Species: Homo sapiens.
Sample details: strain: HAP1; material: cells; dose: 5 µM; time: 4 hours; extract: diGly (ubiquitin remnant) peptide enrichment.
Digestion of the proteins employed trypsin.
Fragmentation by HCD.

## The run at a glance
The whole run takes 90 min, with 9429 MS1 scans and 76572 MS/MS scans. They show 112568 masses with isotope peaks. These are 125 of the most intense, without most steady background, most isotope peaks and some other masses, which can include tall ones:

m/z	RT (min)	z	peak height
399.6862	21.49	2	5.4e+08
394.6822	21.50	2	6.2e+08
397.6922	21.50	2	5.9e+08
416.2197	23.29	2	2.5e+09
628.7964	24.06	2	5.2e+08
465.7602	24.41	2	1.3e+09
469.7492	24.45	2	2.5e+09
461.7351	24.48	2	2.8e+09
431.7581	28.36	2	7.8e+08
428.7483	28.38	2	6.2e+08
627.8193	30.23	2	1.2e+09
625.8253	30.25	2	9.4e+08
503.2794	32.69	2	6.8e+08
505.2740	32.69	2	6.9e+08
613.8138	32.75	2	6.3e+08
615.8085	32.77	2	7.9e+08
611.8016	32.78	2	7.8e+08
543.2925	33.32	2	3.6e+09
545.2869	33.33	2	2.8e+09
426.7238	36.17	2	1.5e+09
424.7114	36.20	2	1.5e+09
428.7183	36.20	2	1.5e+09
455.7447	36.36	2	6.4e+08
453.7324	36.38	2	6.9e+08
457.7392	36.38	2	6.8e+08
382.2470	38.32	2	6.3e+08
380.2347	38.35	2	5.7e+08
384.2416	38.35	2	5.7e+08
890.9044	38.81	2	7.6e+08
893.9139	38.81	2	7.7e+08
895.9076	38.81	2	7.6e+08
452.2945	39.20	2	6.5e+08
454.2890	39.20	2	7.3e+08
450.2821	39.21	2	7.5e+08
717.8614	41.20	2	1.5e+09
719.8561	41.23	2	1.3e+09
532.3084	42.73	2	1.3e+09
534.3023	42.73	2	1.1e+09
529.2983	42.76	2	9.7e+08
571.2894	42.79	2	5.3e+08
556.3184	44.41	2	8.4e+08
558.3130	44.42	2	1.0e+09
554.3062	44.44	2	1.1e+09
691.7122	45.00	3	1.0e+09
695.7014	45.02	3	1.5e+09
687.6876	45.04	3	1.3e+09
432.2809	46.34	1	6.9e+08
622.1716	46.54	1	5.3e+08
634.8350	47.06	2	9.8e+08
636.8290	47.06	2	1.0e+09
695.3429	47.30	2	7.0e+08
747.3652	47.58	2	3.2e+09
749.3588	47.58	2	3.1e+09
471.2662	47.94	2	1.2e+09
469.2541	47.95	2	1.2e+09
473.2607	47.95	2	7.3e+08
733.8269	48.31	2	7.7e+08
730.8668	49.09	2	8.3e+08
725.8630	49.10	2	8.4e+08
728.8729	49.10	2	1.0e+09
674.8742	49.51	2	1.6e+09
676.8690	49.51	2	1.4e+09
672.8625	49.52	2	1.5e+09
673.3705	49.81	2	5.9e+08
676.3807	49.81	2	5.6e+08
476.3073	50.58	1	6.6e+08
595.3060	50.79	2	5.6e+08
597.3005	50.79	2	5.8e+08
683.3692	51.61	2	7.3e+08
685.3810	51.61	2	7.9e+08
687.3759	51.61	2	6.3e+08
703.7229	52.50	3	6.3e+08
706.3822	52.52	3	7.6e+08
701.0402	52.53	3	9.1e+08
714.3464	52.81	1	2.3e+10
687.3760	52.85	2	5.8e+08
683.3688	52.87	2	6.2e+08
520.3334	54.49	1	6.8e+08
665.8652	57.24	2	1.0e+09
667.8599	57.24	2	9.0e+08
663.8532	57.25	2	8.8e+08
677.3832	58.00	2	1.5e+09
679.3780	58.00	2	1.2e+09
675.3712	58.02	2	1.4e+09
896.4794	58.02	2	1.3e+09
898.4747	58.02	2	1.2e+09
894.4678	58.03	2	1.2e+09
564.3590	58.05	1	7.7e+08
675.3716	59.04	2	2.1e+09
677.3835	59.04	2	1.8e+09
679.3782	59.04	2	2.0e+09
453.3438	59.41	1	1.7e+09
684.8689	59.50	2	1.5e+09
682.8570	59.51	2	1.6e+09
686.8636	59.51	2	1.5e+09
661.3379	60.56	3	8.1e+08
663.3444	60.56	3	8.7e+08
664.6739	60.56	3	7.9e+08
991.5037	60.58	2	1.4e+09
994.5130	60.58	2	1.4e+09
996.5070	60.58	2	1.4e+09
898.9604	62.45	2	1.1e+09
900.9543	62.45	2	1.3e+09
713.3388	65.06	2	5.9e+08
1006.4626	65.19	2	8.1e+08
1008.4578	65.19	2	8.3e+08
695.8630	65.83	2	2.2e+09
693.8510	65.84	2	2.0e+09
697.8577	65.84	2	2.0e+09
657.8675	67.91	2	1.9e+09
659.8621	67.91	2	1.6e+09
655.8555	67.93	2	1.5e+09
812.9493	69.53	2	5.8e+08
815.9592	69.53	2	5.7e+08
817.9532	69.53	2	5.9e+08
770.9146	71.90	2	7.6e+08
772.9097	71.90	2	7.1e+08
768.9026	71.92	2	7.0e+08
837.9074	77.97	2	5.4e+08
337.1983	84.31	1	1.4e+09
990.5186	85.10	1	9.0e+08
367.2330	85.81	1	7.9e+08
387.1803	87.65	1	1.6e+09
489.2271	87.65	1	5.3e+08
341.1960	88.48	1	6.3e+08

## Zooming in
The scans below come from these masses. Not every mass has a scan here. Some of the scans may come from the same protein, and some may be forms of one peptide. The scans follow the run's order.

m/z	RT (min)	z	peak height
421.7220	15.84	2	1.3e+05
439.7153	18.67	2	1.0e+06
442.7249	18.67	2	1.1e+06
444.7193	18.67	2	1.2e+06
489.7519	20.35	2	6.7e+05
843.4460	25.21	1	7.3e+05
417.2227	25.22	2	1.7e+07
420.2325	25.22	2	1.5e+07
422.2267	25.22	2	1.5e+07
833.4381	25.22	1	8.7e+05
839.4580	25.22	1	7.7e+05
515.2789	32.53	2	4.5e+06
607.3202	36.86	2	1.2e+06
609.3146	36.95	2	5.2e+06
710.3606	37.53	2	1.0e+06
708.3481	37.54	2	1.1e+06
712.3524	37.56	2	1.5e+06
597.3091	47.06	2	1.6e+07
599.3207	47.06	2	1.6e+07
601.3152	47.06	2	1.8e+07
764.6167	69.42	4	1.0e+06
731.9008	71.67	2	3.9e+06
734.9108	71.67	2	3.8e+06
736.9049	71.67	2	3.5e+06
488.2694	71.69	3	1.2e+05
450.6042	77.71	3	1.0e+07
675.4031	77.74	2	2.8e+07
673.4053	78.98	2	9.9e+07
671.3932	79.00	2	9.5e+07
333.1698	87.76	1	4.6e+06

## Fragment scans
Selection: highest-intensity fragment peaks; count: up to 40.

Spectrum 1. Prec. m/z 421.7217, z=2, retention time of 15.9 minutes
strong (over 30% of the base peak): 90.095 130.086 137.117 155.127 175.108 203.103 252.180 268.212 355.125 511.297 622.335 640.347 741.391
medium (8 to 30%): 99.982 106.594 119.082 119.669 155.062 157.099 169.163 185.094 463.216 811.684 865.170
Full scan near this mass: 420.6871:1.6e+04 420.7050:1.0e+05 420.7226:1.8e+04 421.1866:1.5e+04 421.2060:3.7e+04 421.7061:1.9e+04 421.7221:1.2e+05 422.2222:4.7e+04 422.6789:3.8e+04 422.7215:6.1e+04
What each peak is: y_1 = 155.127; y_2 = 268.212; y_4 = 511.297; y_5 = 640.347; y_6 = 741.391; b_2 = 203.103; y_1-H2O = 137.117; y_5-H2O = 622.335; b_2-H2O = 185.094; a_2 = 175.108
Ranking:
* TTEQDLK[+8.0142] | 0.99

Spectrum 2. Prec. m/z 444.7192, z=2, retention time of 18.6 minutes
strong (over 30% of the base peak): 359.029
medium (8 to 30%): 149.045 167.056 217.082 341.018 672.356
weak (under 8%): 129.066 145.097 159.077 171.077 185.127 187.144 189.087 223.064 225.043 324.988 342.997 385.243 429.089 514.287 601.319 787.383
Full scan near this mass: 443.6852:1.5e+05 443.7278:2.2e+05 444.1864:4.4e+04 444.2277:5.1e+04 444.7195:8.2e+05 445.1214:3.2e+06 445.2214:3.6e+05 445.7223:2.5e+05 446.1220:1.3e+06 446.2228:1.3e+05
What each peak is: y_1 = 185.127; y_3 = 385.243; y_4 = 514.287; y_5 = 601.319; y_6 = 672.356; y_7 = 787.383; b_2 = 217.082; a_2 = 189.087
Ranking:
* TDASESIR[+10.0083] | 0.99

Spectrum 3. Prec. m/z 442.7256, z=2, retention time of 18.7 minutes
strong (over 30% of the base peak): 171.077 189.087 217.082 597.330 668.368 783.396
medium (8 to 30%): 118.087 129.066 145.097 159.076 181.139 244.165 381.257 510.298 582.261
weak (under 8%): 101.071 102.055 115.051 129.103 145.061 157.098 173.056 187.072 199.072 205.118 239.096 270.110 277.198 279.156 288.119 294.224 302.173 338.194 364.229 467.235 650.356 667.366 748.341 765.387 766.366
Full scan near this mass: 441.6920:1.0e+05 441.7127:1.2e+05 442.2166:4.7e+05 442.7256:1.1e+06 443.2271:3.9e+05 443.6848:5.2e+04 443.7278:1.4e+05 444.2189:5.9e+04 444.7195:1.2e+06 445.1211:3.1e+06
Against scan 2, this peptide measures about 3.99 Da lighter. Recurring here: that scan's b_2. Shifted by that mass: scan 2's y_1 to 181.139, y_3 to 381.257, y_4 to 510.298, y_5 to 597.330, y_6 to 668.368.
What each peak is: y_1 = 181.139; y_2 = 294.224; y_3 = 381.257; y_4 = 510.298; y_5 = 597.330; y_6 = 668.368; y_7 = 783.396; b_2 = 217.082; b_3 = 288.119; y_2-NH3 = 277.198; y_3-NH3 = 364.229; y_6-H2O = 650.356; y_7-H2O = 765.387; y_7-NH3 = 766.366; b_2-H2O = 199.072; b_3-H2O = 270.110; a_2 = 189.087; internal AS = 159.076; internal DA = 187.072; immonium E = 102.055
Ranking:
* TDASESIR[+6.0201] | 0.99

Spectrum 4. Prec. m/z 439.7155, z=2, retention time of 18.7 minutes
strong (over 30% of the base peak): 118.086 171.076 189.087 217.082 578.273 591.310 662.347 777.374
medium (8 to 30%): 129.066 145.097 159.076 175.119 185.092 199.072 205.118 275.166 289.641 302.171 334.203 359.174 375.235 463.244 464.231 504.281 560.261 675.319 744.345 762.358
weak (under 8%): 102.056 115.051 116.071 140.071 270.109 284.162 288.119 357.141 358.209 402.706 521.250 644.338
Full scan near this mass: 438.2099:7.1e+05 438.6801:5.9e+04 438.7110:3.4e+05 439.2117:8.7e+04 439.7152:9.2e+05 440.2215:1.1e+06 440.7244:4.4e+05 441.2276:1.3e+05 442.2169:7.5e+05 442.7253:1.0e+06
Relative to scan 3, the neutral mass is about 6.02 Da lighter. The peaks in common include that scan's b_2 and b_3. Moved by the same mass: scan 3's y_1 to 175.119, y_3 to 375.235, y_4 to 504.281, y_5 to 591.310, y_6 to 662.347.
What each peak is: y_1 = 175.119; y_3 = 375.235; y_4 = 504.281; y_5 = 591.310; y_6 = 662.347; y_7 = 777.374; b_2 = 217.082; b_3 = 288.119; y_3-NH3 = 358.209; y_6-H2O = 644.338; b_2-H2O = 199.072; b_3-H2O = 270.109; b_4-H2O = 357.141; a_2 = 189.087; internal AS = 159.076; immonium E = 102.056
Ranking:
* TDASESIR | 0.99

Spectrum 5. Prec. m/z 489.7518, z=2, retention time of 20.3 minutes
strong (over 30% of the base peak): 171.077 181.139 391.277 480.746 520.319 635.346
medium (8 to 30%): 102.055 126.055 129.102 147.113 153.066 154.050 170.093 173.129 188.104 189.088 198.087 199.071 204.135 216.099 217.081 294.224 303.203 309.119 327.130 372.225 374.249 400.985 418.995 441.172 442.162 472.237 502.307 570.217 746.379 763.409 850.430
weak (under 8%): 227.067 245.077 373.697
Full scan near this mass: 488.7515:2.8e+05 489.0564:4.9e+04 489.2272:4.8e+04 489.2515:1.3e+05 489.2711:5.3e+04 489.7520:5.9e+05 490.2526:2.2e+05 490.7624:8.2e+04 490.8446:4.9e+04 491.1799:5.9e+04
What each peak is: y_1 = 181.139; y_2 = 294.224; y_3 = 391.277; y_4 = 520.319; y_5 = 635.346; y_6 = 763.409; y_7 = 850.430; b_2 = 216.099; y_3-NH3 = 374.249; y_4-H2O = 502.307; y_6-NH3 = 746.379; y_6-NH3^2 = 373.697; b_2-H2O = 198.087; b_2-NH3 = 199.071; b_3-NH3 = 327.130; b_4-H2O = 441.172; b_4-NH3 = 442.162; b_5-H2O = 570.217; a_2 = 188.104; p-H2O^2 = 480.746; internal DE-CO = 217.081; internal DE-H2O = 227.067; internal DE = 245.077; immonium E = 102.055
Ranking:
* QSQDEPLR[+6.0201] | 0.99

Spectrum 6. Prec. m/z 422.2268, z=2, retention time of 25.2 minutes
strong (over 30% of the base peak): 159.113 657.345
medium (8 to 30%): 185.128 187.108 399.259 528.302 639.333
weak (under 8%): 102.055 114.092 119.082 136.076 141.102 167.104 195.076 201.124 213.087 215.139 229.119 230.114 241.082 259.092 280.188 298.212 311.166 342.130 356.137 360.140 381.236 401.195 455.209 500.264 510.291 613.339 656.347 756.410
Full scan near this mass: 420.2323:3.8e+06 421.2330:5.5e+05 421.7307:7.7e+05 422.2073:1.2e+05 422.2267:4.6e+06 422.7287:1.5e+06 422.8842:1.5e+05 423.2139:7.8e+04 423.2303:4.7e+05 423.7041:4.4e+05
What each peak is: y_1 = 185.128; y_2 = 298.212; y_3 = 399.259; y_4 = 528.302; y_5 = 657.345; y_6 = 756.410; b_2 = 187.108; y_4-H2O = 510.291; y_5-H2O = 639.333; a_2 = 159.113; internal VE-CO = 201.124; internal TL = 215.139; internal VE = 229.119; internal EE-H2O = 241.082; internal EE = 259.092; internal EET-H2O = 342.130; internal EET = 360.140; immonium E = 102.055
Ranking:
* SVEETLR[+10.0083] | 0.85
* SVEETIR[+10.0083] | 0.10

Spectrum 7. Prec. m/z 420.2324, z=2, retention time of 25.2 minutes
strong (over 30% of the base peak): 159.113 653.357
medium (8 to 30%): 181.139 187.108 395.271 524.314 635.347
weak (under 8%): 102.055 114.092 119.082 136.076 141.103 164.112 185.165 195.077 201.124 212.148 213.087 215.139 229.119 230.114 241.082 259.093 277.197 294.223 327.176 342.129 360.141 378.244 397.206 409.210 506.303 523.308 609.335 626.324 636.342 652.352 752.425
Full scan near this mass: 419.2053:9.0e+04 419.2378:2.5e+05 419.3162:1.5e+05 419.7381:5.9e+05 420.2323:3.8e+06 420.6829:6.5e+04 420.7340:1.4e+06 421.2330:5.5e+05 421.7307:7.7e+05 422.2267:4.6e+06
Compared with scan 6, this peptide measures about 3.99 Da lighter. Shared peaks include that scan's b_2. Shifted by that mass: scan 6's y_1 to 181.139, y_2 to 294.223, y_3 to 395.271, y_4 to 524.314, y_5 to 653.357.
What each peak is: y_1 = 181.139; y_2 = 294.223; y_3 = 395.271; y_4 = 524.314; y_5 = 653.357; y_6 = 752.425; b_2 = 187.108; y_1-NH3 = 164.112; y_2-NH3 = 277.197; y_3-NH3 = 378.244; y_4-H2O = 506.303; y_5-H2O = 635.347; a_2 = 159.113; internal VE-CO = 201.124; internal TL = 215.139; internal VE = 229.119; internal EE-H2O = 241.082; internal EE = 259.093; internal EET-H2O = 342.129; internal EET = 360.141; immonium E = 102.055
Ranking:
* SVEETLR[+6.0201] | 0.85
* SVEETIR[+6.0201] | 0.10

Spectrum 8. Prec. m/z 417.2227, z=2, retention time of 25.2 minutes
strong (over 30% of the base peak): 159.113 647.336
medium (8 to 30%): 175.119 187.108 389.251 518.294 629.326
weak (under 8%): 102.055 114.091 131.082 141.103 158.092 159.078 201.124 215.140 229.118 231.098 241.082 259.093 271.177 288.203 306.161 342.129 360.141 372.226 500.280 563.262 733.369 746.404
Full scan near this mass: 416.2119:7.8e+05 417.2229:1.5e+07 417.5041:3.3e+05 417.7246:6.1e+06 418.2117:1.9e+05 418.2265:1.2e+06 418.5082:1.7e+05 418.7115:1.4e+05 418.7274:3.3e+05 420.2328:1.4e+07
Relative to scan 7, this peptide measures about 6.02 Da lighter. The peaks in common include that scan's b_2. Shifted by that mass: that scan's y_1 to 175.119, y_2 to 288.203, y_3 to 389.251, y_4 to 518.294, y_5 to 647.336.
What each peak is: y_1 = 175.119; y_2 = 288.203; y_3 = 389.251; y_4 = 518.294; y_5 = 647.336; y_6 = 746.404; b_2 = 187.108; y_1-NH3 = 158.092; y_2-NH3 = 271.177; y_3-NH3 = 372.226; y_4-H2O = 500.280; y_5-H2O = 629.326; a_2 = 159.113; internal VE-CO = 201.124; internal TL = 215.140; internal VE = 229.118; internal ET = 231.098; internal EE-H2O = 241.082; internal EE = 259.093; internal EET-H2O = 342.129; internal EET = 360.141; immonium E = 102.055
Ranking:
* SVEETLR | 0.90
* SVEETIR | 0.10

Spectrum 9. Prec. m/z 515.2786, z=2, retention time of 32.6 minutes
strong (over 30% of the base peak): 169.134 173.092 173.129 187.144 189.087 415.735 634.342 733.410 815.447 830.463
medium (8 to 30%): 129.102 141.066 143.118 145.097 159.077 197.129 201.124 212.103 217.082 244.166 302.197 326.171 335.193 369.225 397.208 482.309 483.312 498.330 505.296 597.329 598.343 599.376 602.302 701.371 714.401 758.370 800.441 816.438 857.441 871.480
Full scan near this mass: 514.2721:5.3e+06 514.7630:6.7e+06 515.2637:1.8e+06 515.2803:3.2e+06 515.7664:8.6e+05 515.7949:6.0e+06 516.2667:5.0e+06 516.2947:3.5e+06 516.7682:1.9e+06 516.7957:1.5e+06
What each peak is: y_2 = 302.197; y_5 = 602.302; y_6 = 701.371; y_7 = 800.441; y_8 = 871.480; b_2 = 159.077; b_2-H2O = 141.066; b_3-H2O = 212.103
Ranking:
* GTAVVNGEFK[+8.0142] | 0.85

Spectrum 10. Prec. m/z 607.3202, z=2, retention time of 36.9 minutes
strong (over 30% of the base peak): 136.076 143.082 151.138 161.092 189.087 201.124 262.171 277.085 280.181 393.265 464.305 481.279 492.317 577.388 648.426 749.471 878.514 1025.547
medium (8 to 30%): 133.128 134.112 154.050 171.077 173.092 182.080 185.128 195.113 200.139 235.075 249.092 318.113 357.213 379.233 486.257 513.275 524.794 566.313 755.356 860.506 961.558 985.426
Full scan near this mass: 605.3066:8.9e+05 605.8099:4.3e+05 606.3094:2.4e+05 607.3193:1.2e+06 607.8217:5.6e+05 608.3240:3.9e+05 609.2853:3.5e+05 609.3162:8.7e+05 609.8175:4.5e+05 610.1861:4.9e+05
What each peak is: y_1 = 151.138; y_2 = 280.181; y_3 = 393.265; y_4 = 464.305; y_5 = 577.388; y_6 = 648.426; y_7 = 749.471; y_8 = 878.514; y_9 = 1025.547; y_9^2 = 513.275; b_2 = 189.087; y_1-H2O = 133.128; y_1-NH3 = 134.112; y_2-H2O = 262.171; y_8-H2O = 860.506; y_9-CH4SO^2 = 481.279; b_2-H2O = 171.077; b_3-H2O = 318.113; a_2 = 161.092; internal TA = 173.092; internal AL = 185.128; internal SM[+15.9949] = 235.075; internal M[+15.9949]E-CO = 249.092; internal M[+15.9949]E = 277.085; internal TALA = 357.213
Ranking:
* TSM[+15.9949]ETALALEK[+4.0251] | 0.99

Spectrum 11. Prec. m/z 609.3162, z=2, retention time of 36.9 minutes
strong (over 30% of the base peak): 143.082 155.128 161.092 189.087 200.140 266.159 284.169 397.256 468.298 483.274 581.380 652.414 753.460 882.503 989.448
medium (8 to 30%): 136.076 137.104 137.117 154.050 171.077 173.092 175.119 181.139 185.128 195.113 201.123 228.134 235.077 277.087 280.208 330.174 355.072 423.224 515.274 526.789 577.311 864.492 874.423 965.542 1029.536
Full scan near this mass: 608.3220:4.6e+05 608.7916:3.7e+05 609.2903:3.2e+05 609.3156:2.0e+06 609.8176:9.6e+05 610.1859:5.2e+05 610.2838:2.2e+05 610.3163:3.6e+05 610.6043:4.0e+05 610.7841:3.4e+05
Compared with scan 10, this peptide measures about 3.99 Da heavier. Shared peaks include scan 10's b_2. Moved by the same mass: scan 10's y_1 to 155.128, y_2 to 284.169, y_3 to 397.256, y_4 to 468.298, y_5 to 581.380.
What each peak is: y_1 = 155.128; y_2 = 284.169; y_3 = 397.256; y_4 = 468.298; y_5 = 581.380; y_6 = 652.414; y_7 = 753.460; y_8 = 882.503; y_9 = 1029.536; y_9^2 = 515.274; b_2 = 189.087; y_1-H2O = 137.117; y_2-H2O = 266.159; y_8-H2O = 864.492; y_9-CH4SO = 965.542; y_9-CH4SO^2 = 483.274; b_2-H2O = 171.077; a_2 = 161.092; p-CH4SO^2 = 577.311; internal TA = 173.092; internal AL = 185.128; internal SM[+15.9949] = 235.077; internal M[+15.9949]E = 277.087
Ranking:
* TSM[+15.9949]ETALALEK[+8.0142] | 0.99

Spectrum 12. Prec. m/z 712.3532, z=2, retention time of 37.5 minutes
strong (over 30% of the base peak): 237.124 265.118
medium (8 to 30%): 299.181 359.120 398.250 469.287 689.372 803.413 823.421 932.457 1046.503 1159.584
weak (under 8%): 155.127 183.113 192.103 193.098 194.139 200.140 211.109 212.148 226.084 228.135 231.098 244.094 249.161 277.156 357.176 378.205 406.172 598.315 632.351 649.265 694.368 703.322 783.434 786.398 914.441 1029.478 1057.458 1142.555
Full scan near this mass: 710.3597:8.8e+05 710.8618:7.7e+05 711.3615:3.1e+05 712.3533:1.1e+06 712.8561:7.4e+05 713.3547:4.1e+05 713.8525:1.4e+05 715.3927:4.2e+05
What each peak is: y_1 = 155.127; y_2 = 212.148; y_3 = 299.181; y_4 = 398.250; y_5 = 469.287; y_6 = 632.351; y_7 = 689.372; y_8 = 803.413; y_9 = 932.457; y_10 = 1046.503; y_11 = 1159.584; b_2 = 265.118; b_3 = 378.205; y_2-H2O = 194.139; y_9-H2O = 914.441; y_10-NH3 = 1029.478; y_11-NH3 = 1142.555; a_2 = 237.124; internal LN-CO = 200.140; internal NE-H2O = 226.084; internal LN = 228.135; internal NE = 244.094; internal YL-CO = 249.161; internal YL = 277.156; internal LNE = 357.176; internal NGYA = 406.172
Ranking:
* TYLNENGYAVSGK[+8.0142] | 0.99

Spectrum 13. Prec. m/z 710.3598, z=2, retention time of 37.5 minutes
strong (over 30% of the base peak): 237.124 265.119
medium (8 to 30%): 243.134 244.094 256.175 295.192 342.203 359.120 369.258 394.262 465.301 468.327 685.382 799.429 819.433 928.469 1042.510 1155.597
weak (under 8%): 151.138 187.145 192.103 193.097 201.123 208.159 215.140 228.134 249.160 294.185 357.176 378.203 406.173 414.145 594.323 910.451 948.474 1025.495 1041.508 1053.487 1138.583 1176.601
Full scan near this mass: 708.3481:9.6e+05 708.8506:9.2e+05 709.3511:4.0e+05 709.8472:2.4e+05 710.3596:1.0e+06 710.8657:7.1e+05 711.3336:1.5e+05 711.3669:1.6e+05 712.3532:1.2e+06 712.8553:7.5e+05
Against scan 12, this peptide measures about 3.99 Da lighter. Recurring here: that scan's b_2 and b_3. Shifted by that mass: that scan's y_1 to 151.138, y_2 to 208.159, y_3 to 295.192, y_4 to 394.262, y_5 to 465.301.
What each peak is: y_1 = 151.138; y_2 = 208.159; y_3 = 295.192; y_4 = 394.262; y_5 = 465.301; y_7 = 685.382; y_8 = 799.429; y_9 = 928.469; y_10 = 1042.510; y_11 = 1155.597; b_2 = 265.119; b_3 = 378.203; y_9-H2O = 910.451; y_10-NH3 = 1025.495; a_2 = 237.124; internal LN = 228.134; internal NE = 244.094; internal LNE = 357.176; internal NGYA = 406.173
Ranking:
* TYLNENGYAVSGK[+4.0251] | 0.99

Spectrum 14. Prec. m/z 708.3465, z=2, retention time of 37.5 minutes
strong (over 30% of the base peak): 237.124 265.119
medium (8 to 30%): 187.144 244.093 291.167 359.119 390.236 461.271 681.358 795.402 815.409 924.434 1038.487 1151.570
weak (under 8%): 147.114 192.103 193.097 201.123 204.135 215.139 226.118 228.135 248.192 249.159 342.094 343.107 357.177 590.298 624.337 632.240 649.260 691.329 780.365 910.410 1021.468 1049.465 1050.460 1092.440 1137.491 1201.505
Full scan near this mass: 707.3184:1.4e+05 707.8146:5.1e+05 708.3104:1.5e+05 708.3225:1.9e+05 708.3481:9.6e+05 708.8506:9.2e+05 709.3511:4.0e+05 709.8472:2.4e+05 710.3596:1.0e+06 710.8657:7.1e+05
Compared with scan 13, this peptide measures about 4.03 Da lighter. Shared peaks include scan 13's b_2. Moved by the same mass: scan 13's y_1 to 147.114, y_2 to 204.135, y_3 to 291.167, y_4 to 390.236, y_5 to 461.271.
What each peak is: y_1 = 147.114; y_2 = 204.135; y_3 = 291.167; y_4 = 390.236; y_5 = 461.271; y_6 = 624.337; y_7 = 681.358; y_8 = 795.402; y_10 = 1038.487; y_11 = 1151.570; b_2 = 265.119; y_10-NH3 = 1021.468; a_2 = 237.124; internal LN = 228.135; internal NE = 244.093; internal LNE = 357.177
Ranking:
* TYLNENGYAVSGK | 0.99

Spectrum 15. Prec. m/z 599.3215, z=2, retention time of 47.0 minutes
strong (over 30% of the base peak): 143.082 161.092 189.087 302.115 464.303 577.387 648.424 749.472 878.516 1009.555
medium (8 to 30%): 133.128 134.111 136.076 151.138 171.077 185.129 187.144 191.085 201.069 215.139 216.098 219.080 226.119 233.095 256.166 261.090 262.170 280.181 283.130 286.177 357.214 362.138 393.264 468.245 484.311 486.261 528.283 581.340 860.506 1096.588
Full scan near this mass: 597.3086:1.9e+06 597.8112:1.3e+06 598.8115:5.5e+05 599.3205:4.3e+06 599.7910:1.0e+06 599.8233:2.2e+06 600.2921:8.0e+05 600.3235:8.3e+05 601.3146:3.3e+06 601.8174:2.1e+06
Compared with scan 10, this peptide measures about 16.00 Da lighter. The peaks in common include that scan's y_1, y_2, y_3, y_4, y_5, y_6, y_7 and y_8. Shifted by that mass: scan 10's y_9 to 1009.555.
What each peak is: y_1 = 151.138; y_2 = 280.181; y_3 = 393.264; y_4 = 464.303; y_5 = 577.387; y_6 = 648.424; y_7 = 749.472; y_8 = 878.516; y_9 = 1009.555; y_10 = 1096.588; b_2 = 189.087; y_1-H2O = 133.128; y_1-NH3 = 134.111; y_2-H2O = 262.170; y_8-H2O = 860.506; b_2-H2O = 171.077; b_3-H2O = 302.115; a_2 = 161.092; internal AL = 185.129; internal SM-CO = 191.085; internal SM-H2O = 201.069; internal SM = 219.080; internal ME-CO = 233.095; internal ALA = 256.166; internal ME = 261.090; internal TAL = 286.177; internal TALA = 357.214; internal MET = 362.138
Ranking:
* TSMETALALEK[+4.0251] | 0.99

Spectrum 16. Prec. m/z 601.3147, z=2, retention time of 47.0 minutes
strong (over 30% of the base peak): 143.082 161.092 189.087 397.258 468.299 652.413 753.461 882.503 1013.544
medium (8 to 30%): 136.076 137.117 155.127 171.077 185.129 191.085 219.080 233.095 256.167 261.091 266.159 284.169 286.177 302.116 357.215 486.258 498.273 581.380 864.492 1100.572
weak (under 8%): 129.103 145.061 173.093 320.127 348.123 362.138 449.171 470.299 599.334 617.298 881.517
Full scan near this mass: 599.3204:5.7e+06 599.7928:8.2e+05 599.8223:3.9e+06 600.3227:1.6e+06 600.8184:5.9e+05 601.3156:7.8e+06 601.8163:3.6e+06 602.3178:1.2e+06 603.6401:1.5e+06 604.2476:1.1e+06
Relative to scan 11, this peptide measures about 16.00 Da lighter. Recurring here: that scan's b_2, y_1, y_2, y_3, y_5, y_6, y_7 and y_8. Moved by the same mass: scan 11's y_9 to 1013.544.
What each peak is: y_1 = 155.127; y_2 = 284.169; y_3 = 397.258; y_5 = 581.380; y_6 = 652.413; y_7 = 753.461; y_8 = 882.503; y_9 = 1013.544; y_10 = 1100.572; b_2 = 189.087; b_3 = 320.127; b_4 = 449.171; y_1-H2O = 137.117; y_2-H2O = 266.159; y_8-H2O = 864.492; y_9-H2O^2 = 498.273; b_2-H2O = 171.077; b_3-H2O = 302.116; a_2 = 161.092; internal TA = 173.093; internal AL = 185.129; internal SM-CO = 191.085; internal SM = 219.080; internal ME-CO = 233.095; internal ALA = 256.167; internal ME = 261.091; internal TAL = 286.177; internal SME = 348.123; internal TALA = 357.215; internal MET = 362.138
Ranking:
* TSMETALALEK[+8.0142] | 0.99

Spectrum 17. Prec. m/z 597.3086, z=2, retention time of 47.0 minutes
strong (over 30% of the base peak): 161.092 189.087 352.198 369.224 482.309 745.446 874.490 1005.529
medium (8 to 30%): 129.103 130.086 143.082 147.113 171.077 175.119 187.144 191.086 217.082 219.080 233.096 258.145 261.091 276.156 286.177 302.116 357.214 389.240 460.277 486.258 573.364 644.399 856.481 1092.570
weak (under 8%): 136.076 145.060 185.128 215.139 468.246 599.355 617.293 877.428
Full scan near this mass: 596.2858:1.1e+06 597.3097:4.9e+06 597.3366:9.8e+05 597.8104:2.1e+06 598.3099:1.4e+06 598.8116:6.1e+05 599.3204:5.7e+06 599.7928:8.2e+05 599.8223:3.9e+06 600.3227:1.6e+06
Relative to scan 15, this peptide measures about 4.03 Da lighter. Recurring here: scan 15's b_2. Moved by the same mass: scan 15's y_1 to 147.113, y_2 to 276.156, y_3 to 389.240, y_4 to 460.277, y_5 to 573.364.
What each peak is: y_1 = 147.113; y_2 = 276.156; y_3 = 389.240; y_4 = 460.277; y_5 = 573.364; y_6 = 644.399; y_7 = 745.446; y_8 = 874.490; y_9 = 1005.529; y_10 = 1092.570; b_2 = 189.087; y_1-H2O = 129.103; y_1-NH3 = 130.086; y_2-H2O = 258.145; y_8-H2O = 856.481; b_2-H2O = 171.077; b_3-H2O = 302.116; a_2 = 161.092; internal AL = 185.128; internal SM-CO = 191.086; internal SM = 219.080; internal ME-CO = 233.096; internal ME = 261.091; internal TAL = 286.177; internal TALA = 357.214
Ranking:
* TSMETALALEK | 0.99

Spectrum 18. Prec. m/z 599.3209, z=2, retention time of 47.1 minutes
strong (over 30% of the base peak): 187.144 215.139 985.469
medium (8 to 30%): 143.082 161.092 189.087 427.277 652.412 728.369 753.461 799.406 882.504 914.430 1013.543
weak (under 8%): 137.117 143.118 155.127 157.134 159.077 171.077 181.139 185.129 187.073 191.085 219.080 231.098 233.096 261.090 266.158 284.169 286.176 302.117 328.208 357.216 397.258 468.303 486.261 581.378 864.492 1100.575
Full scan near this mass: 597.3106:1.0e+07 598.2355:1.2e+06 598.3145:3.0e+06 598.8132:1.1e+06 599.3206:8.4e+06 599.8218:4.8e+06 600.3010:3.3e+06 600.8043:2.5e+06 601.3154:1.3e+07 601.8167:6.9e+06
What each peak is: no assignments
Ranking: unidentified

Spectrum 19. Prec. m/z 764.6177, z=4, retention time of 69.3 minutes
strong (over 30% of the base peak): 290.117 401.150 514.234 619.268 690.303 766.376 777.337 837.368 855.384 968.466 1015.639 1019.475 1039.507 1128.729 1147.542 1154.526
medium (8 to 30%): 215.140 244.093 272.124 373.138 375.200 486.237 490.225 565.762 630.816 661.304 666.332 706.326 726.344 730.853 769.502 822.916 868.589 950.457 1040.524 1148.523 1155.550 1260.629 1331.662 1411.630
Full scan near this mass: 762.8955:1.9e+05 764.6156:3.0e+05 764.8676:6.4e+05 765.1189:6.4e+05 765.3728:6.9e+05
What each peak is: y_3 = 375.200; y_4 = 490.225; y_5 = 619.268; y_6 = 690.303; y_7 = 777.337; y_8 = 1019.475; y_9 = 1147.542; y_10 = 1260.629; y_10^2 = 630.816; y_11 = 1331.662; y_11^2 = 666.332; y_12^2 = 730.853; y_13^2 = 766.376; y_14^2 = 822.916; b_6 = 726.344; b_7 = 855.384; b_8 = 968.466; b_9 = 1039.507; b_10 = 1154.526; b_12 = 1411.630; b_12^2 = 706.326; y_9-NH3^2 = 565.762; b_7-H2O = 837.368; b_8-H2O = 950.457; internal DQ = 244.093; internal AEA = 272.124; internal DQE = 373.138
Ranking:
* EDVRPEEIADQELAEALQK[+114.0429]SAEDAER | 0.99

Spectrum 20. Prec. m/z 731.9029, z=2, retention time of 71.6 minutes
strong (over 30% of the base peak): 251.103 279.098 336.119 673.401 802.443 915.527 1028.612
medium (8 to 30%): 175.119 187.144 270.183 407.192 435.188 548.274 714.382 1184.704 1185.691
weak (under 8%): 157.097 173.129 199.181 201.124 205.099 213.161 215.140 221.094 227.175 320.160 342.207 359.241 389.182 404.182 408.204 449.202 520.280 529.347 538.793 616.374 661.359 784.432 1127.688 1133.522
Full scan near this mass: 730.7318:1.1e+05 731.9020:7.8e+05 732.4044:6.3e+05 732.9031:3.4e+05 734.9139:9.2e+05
What each peak is: y_1 = 175.119; y_3 = 359.241; y_5 = 529.347; y_6 = 616.374; y_7 = 673.401; y_8 = 802.443; y_9 = 915.527; y_10 = 1028.612; y_11 = 1127.688; y_12 = 1184.704; b_2 = 279.098; b_3 = 336.119; b_4 = 435.188; b_5 = 548.274; b_6 = 661.359; y_8-H2O = 784.432; a_2 = 251.103; a_4 = 407.192; a_5 = 520.280; internal GV = 157.097; internal LL-CO = 199.181; internal VL = 213.161; internal YG = 221.094; internal LL = 227.175; internal GVL = 270.183; internal YGV = 320.160
Ranking:
* DYGVLLEGSGLALR | 0.99

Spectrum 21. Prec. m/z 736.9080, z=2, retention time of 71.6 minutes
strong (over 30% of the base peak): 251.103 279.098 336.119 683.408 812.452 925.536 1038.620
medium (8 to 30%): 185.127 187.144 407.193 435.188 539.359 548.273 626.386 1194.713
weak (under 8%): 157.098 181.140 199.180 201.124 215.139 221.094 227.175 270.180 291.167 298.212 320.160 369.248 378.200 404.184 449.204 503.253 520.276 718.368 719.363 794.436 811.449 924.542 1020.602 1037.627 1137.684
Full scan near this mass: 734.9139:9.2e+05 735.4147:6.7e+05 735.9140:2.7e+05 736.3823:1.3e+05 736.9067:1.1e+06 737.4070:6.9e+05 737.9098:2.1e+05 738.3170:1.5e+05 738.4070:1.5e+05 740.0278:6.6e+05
Relative to scan 20, the neutral mass is about 10.01 Da heavier. Recurring here: scan 20's b_2, b_3, b_4 and b_5. Shifted by that mass: that scan's y_1 to 185.127, y_3 to 369.248, y_5 to 539.359, y_6 to 626.386, y_7 to 683.408.
What each peak is: y_1 = 185.127; y_2 = 298.212; y_3 = 369.248; y_5 = 539.359; y_6 = 626.386; y_7 = 683.408; y_8 = 812.452; y_9 = 925.536; y_10 = 1038.620; y_11 = 1137.684; y_12 = 1194.713; b_2 = 279.098; b_3 = 336.119; b_4 = 435.188; b_5 = 548.273; y_8-H2O = 794.436; y_10-H2O = 1020.602; a_2 = 251.103; a_4 = 407.193; a_5 = 520.276; internal GV = 157.098; internal LL-CO = 199.180; internal YG = 221.094; internal LL = 227.175; internal GVL = 270.180; internal YGV = 320.160
Ranking:
* DYGVLLEGSGLALR[+10.0083] | 0.99

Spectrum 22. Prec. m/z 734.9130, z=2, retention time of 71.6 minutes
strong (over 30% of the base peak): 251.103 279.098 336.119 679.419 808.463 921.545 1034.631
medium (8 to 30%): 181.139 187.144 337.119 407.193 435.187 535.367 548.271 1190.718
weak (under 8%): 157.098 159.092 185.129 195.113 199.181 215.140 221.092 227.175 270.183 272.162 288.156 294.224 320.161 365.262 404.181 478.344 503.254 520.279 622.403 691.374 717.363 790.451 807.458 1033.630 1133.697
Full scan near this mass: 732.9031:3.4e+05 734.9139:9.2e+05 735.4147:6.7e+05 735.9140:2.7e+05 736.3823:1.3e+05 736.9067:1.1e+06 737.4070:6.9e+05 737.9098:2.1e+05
Compared with scan 20, the neutral mass is about 6.02 Da heavier. Shared peaks include that scan's b_2, b_3, b_4 and b_5. Moved by the same mass: that scan's y_1 to 181.139, y_3 to 365.262, y_5 to 535.367, y_6 to 622.403, y_7 to 679.419.
What each peak is: y_1 = 181.139; y_2 = 294.224; y_3 = 365.262; y_4 = 478.344; y_5 = 535.367; y_6 = 622.403; y_7 = 679.419; y_8 = 808.463; y_9 = 921.545; y_10 = 1034.631; y_11 = 1133.697; y_12 = 1190.718; b_2 = 279.098; b_3 = 336.119; b_4 = 435.187; b_5 = 548.271; y_8-H2O = 790.451; a_2 = 251.103; a_4 = 407.193; a_5 = 520.279; internal GV = 157.098; internal LA = 185.129; internal LL-CO = 199.181; internal YG = 221.092; internal LL = 227.175; internal GVL = 270.183; internal YGV = 320.161
Ranking:
* DYGVLLEGSGLALR[+6.0201] | 0.99

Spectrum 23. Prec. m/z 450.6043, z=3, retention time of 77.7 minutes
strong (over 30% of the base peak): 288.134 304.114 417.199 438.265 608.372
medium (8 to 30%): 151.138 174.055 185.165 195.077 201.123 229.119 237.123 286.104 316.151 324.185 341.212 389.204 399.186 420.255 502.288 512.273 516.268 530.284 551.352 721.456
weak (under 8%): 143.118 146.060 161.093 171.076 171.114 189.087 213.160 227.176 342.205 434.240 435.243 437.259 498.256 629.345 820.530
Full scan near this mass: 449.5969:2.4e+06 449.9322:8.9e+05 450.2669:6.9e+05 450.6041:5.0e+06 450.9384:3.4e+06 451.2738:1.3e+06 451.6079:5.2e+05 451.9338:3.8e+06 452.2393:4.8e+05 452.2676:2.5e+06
What each peak is: y_2 = 341.212; y_3 = 438.265; y_4 = 551.352; y_5 = 608.372; y_6 = 721.456; y_7 = 820.530; b_2 = 189.087; b_3 = 304.114; b_4 = 417.199; b_5 = 530.284; b_6 = 629.345; y_2-NH3 = 324.185; y_3-H2O = 420.255; b_2-H2O = 171.076; b_3-H2O = 286.104; b_4-H2O = 399.186; b_5-H2O = 512.273; a_2 = 161.093; a_4 = 389.204; a_5 = 502.288; internal LG-CO = 143.118; internal LG = 171.114; internal IV-CO = 185.165; internal DL-CO = 201.123; internal IV = 213.160; internal LI = 227.176; internal DL = 229.119; internal SDL = 316.151; internal DLI = 342.205
Ranking:
* TSDLIVLGLPWK[+8.0142] | 0.99

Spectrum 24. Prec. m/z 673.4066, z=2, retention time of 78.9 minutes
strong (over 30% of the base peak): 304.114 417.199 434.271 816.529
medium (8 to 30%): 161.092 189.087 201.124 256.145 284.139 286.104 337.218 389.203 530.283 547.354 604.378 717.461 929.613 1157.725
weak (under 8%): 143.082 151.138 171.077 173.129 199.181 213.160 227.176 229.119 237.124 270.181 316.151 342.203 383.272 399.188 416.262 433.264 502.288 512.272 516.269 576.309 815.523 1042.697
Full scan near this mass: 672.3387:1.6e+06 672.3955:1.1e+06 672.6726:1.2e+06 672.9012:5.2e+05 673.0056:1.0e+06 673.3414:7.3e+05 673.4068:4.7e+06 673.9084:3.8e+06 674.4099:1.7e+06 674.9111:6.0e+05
Against scan 23, the neutral mass is about 3.99 Da lighter. Shared peaks include that scan's b_2, b_3, b_4 and b_5. Shifted by that mass: scan 23's y_2 to 337.218, y_3 to 434.271, y_4 to 547.354, y_5 to 604.378, y_6 to 717.461.
What each peak is: y_1 = 151.138; y_2 = 337.218; y_3 = 434.271; y_4 = 547.354; y_5 = 604.378; y_6 = 717.461; y_7 = 816.529; y_8 = 929.613; y_9 = 1042.697; y_10 = 1157.725; b_2 = 189.087; b_3 = 304.114; b_4 = 417.199; b_5 = 530.283; y_3-H2O = 416.262; b_2-H2O = 171.077; b_3-H2O = 286.104; b_4-H2O = 399.188; b_5-H2O = 512.272; a_2 = 161.092; a_4 = 389.203; a_5 = 502.288; internal LI-CO = 199.181; internal DL-CO = 201.124; internal IV = 213.160; internal LI = 227.176; internal DL = 229.119; internal PW-CO = 256.145; internal VLG = 270.181; internal PW = 284.139; internal SDL = 316.151; internal DLI = 342.203
Ranking:
* TSDLIVLGLPWK[+4.0251] | 0.99

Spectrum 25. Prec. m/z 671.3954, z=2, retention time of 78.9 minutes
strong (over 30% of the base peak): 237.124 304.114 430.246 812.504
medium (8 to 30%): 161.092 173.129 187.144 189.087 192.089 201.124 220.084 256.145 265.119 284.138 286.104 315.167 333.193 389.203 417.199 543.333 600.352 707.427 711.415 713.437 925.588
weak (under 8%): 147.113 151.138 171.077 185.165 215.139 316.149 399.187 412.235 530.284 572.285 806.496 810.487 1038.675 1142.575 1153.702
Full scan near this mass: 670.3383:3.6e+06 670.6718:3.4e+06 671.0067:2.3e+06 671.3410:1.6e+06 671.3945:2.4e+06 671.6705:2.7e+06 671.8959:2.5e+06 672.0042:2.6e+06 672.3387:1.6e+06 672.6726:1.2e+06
Compared with scan 24, this peptide measures about 4.02 Da lighter. Shared peaks include scan 24's b_2, b_3, b_4 and b_5. Shifted by that mass: scan 24's y_1 to 147.113, y_2 to 333.193, y_3 to 430.246, y_4 to 543.333, y_5 to 600.352.
What each peak is: y_1 = 147.113; y_2 = 333.193; y_3 = 430.246; y_4 = 543.333; y_5 = 600.352; y_6 = 713.437; y_7 = 812.504; y_8 = 925.588; y_9 = 1038.675; y_10 = 1153.702; b_2 = 189.087; b_3 = 304.114; b_4 = 417.199; b_5 = 530.284; y_3-H2O = 412.235; b_2-H2O = 171.077; b_3-H2O = 286.104; b_4-H2O = 399.187; a_2 = 161.092; a_4 = 389.203; internal PW-CO = 256.145; internal PW = 284.138; internal SDL = 316.149
Ranking:
* TSDLIVLGLPWK | 0.99

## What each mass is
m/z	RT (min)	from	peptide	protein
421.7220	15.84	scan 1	TTEQDLK[+8.0142]	TARDBP
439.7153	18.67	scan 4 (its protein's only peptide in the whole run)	TDASESIR	NME7 (rests on one peptide)
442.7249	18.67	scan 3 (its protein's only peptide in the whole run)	TDASESIR[+6.0201]	NME7 (rests on one peptide)
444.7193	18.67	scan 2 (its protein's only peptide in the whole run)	TDASESIR[+10.0083]	NME7 (rests on one peptide)
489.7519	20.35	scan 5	QSQDEPLR[+6.0201]	TARDBP
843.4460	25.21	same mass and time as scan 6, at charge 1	SVEETLR[+10.0083]	PRDX3 (or a close relative)
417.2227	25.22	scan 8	SVEETLR	PRDX3 (or a close relative)
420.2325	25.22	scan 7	SVEETLR[+6.0201]	PRDX3 (or a close relative)
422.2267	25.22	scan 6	SVEETLR[+10.0083]	PRDX3 (or a close relative)
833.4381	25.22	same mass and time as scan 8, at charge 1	SVEETLR	PRDX3 (or a close relative)
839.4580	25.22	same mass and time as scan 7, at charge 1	SVEETLR[+6.0201]	PRDX3 (or a close relative)
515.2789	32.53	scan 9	GTAVVNGEFK[+8.0142]	PRDX3
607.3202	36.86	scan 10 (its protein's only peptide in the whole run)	TSM[+15.9949]ETALALEK[+4.0251]	FBXO22 (rests on one peptide)
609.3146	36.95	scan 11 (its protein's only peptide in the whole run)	TSM[+15.9949]ETALALEK[+8.0142]	FBXO22 (rests on one peptide)
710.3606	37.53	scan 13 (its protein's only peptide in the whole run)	TYLNENGYAVSGK[+4.0251]	SLCO5A1 (rests on one peptide)
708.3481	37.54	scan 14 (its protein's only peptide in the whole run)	TYLNENGYAVSGK	SLCO5A1 (rests on one peptide)
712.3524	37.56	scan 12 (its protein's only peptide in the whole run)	TYLNENGYAVSGK[+8.0142]	SLCO5A1 (rests on one peptide)
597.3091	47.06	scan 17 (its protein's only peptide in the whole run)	TSMETALALEK	FBXO22 (rests on one peptide)
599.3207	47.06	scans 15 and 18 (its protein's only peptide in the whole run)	TSMETALALEK[+4.0251]	FBXO22 (rests on one peptide)
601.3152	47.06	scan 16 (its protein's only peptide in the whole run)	TSMETALALEK[+8.0142]	FBXO22 (rests on one peptide)
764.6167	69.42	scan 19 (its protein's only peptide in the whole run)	EDVRPEEIADQELAEALQK[+114.0429]SAEDAER	DDI2 (rests on one peptide)
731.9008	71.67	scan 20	DYGVLLEGSGLALR	PRDX3
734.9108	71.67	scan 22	DYGVLLEGSGLALR[+6.0201]	PRDX3
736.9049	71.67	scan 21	DYGVLLEGSGLALR[+10.0083]	PRDX3
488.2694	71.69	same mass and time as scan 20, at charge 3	DYGVLLEGSGLALR	PRDX3
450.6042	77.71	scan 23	TSDLIVLGLPWK[+8.0142]	TARDBP
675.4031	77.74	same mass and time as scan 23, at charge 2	TSDLIVLGLPWK[+8.0142]	TARDBP
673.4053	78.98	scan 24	TSDLIVLGLPWK[+4.0251]	TARDBP
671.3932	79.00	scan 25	TSDLIVLGLPWK	TARDBP
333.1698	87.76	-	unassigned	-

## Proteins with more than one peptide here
- Scans 1, 5, 23, 24 and 25: 3 peptides of TAR DNA-binding protein 43 (TARDBP, Q13148). These scans cover residues 103-121 and 182-189 of its 414 residues.
- Scans 6, 7, 8, 9, 20, 21 and 22: 3 peptides of Thioredoxin-dependent peroxide reductase, mitochondrial (PRDX3, P30048). These scans cover residues 74-83, 171-184 and 208-214 of its 256 residues. 1 of the peptides could also come from a close relative.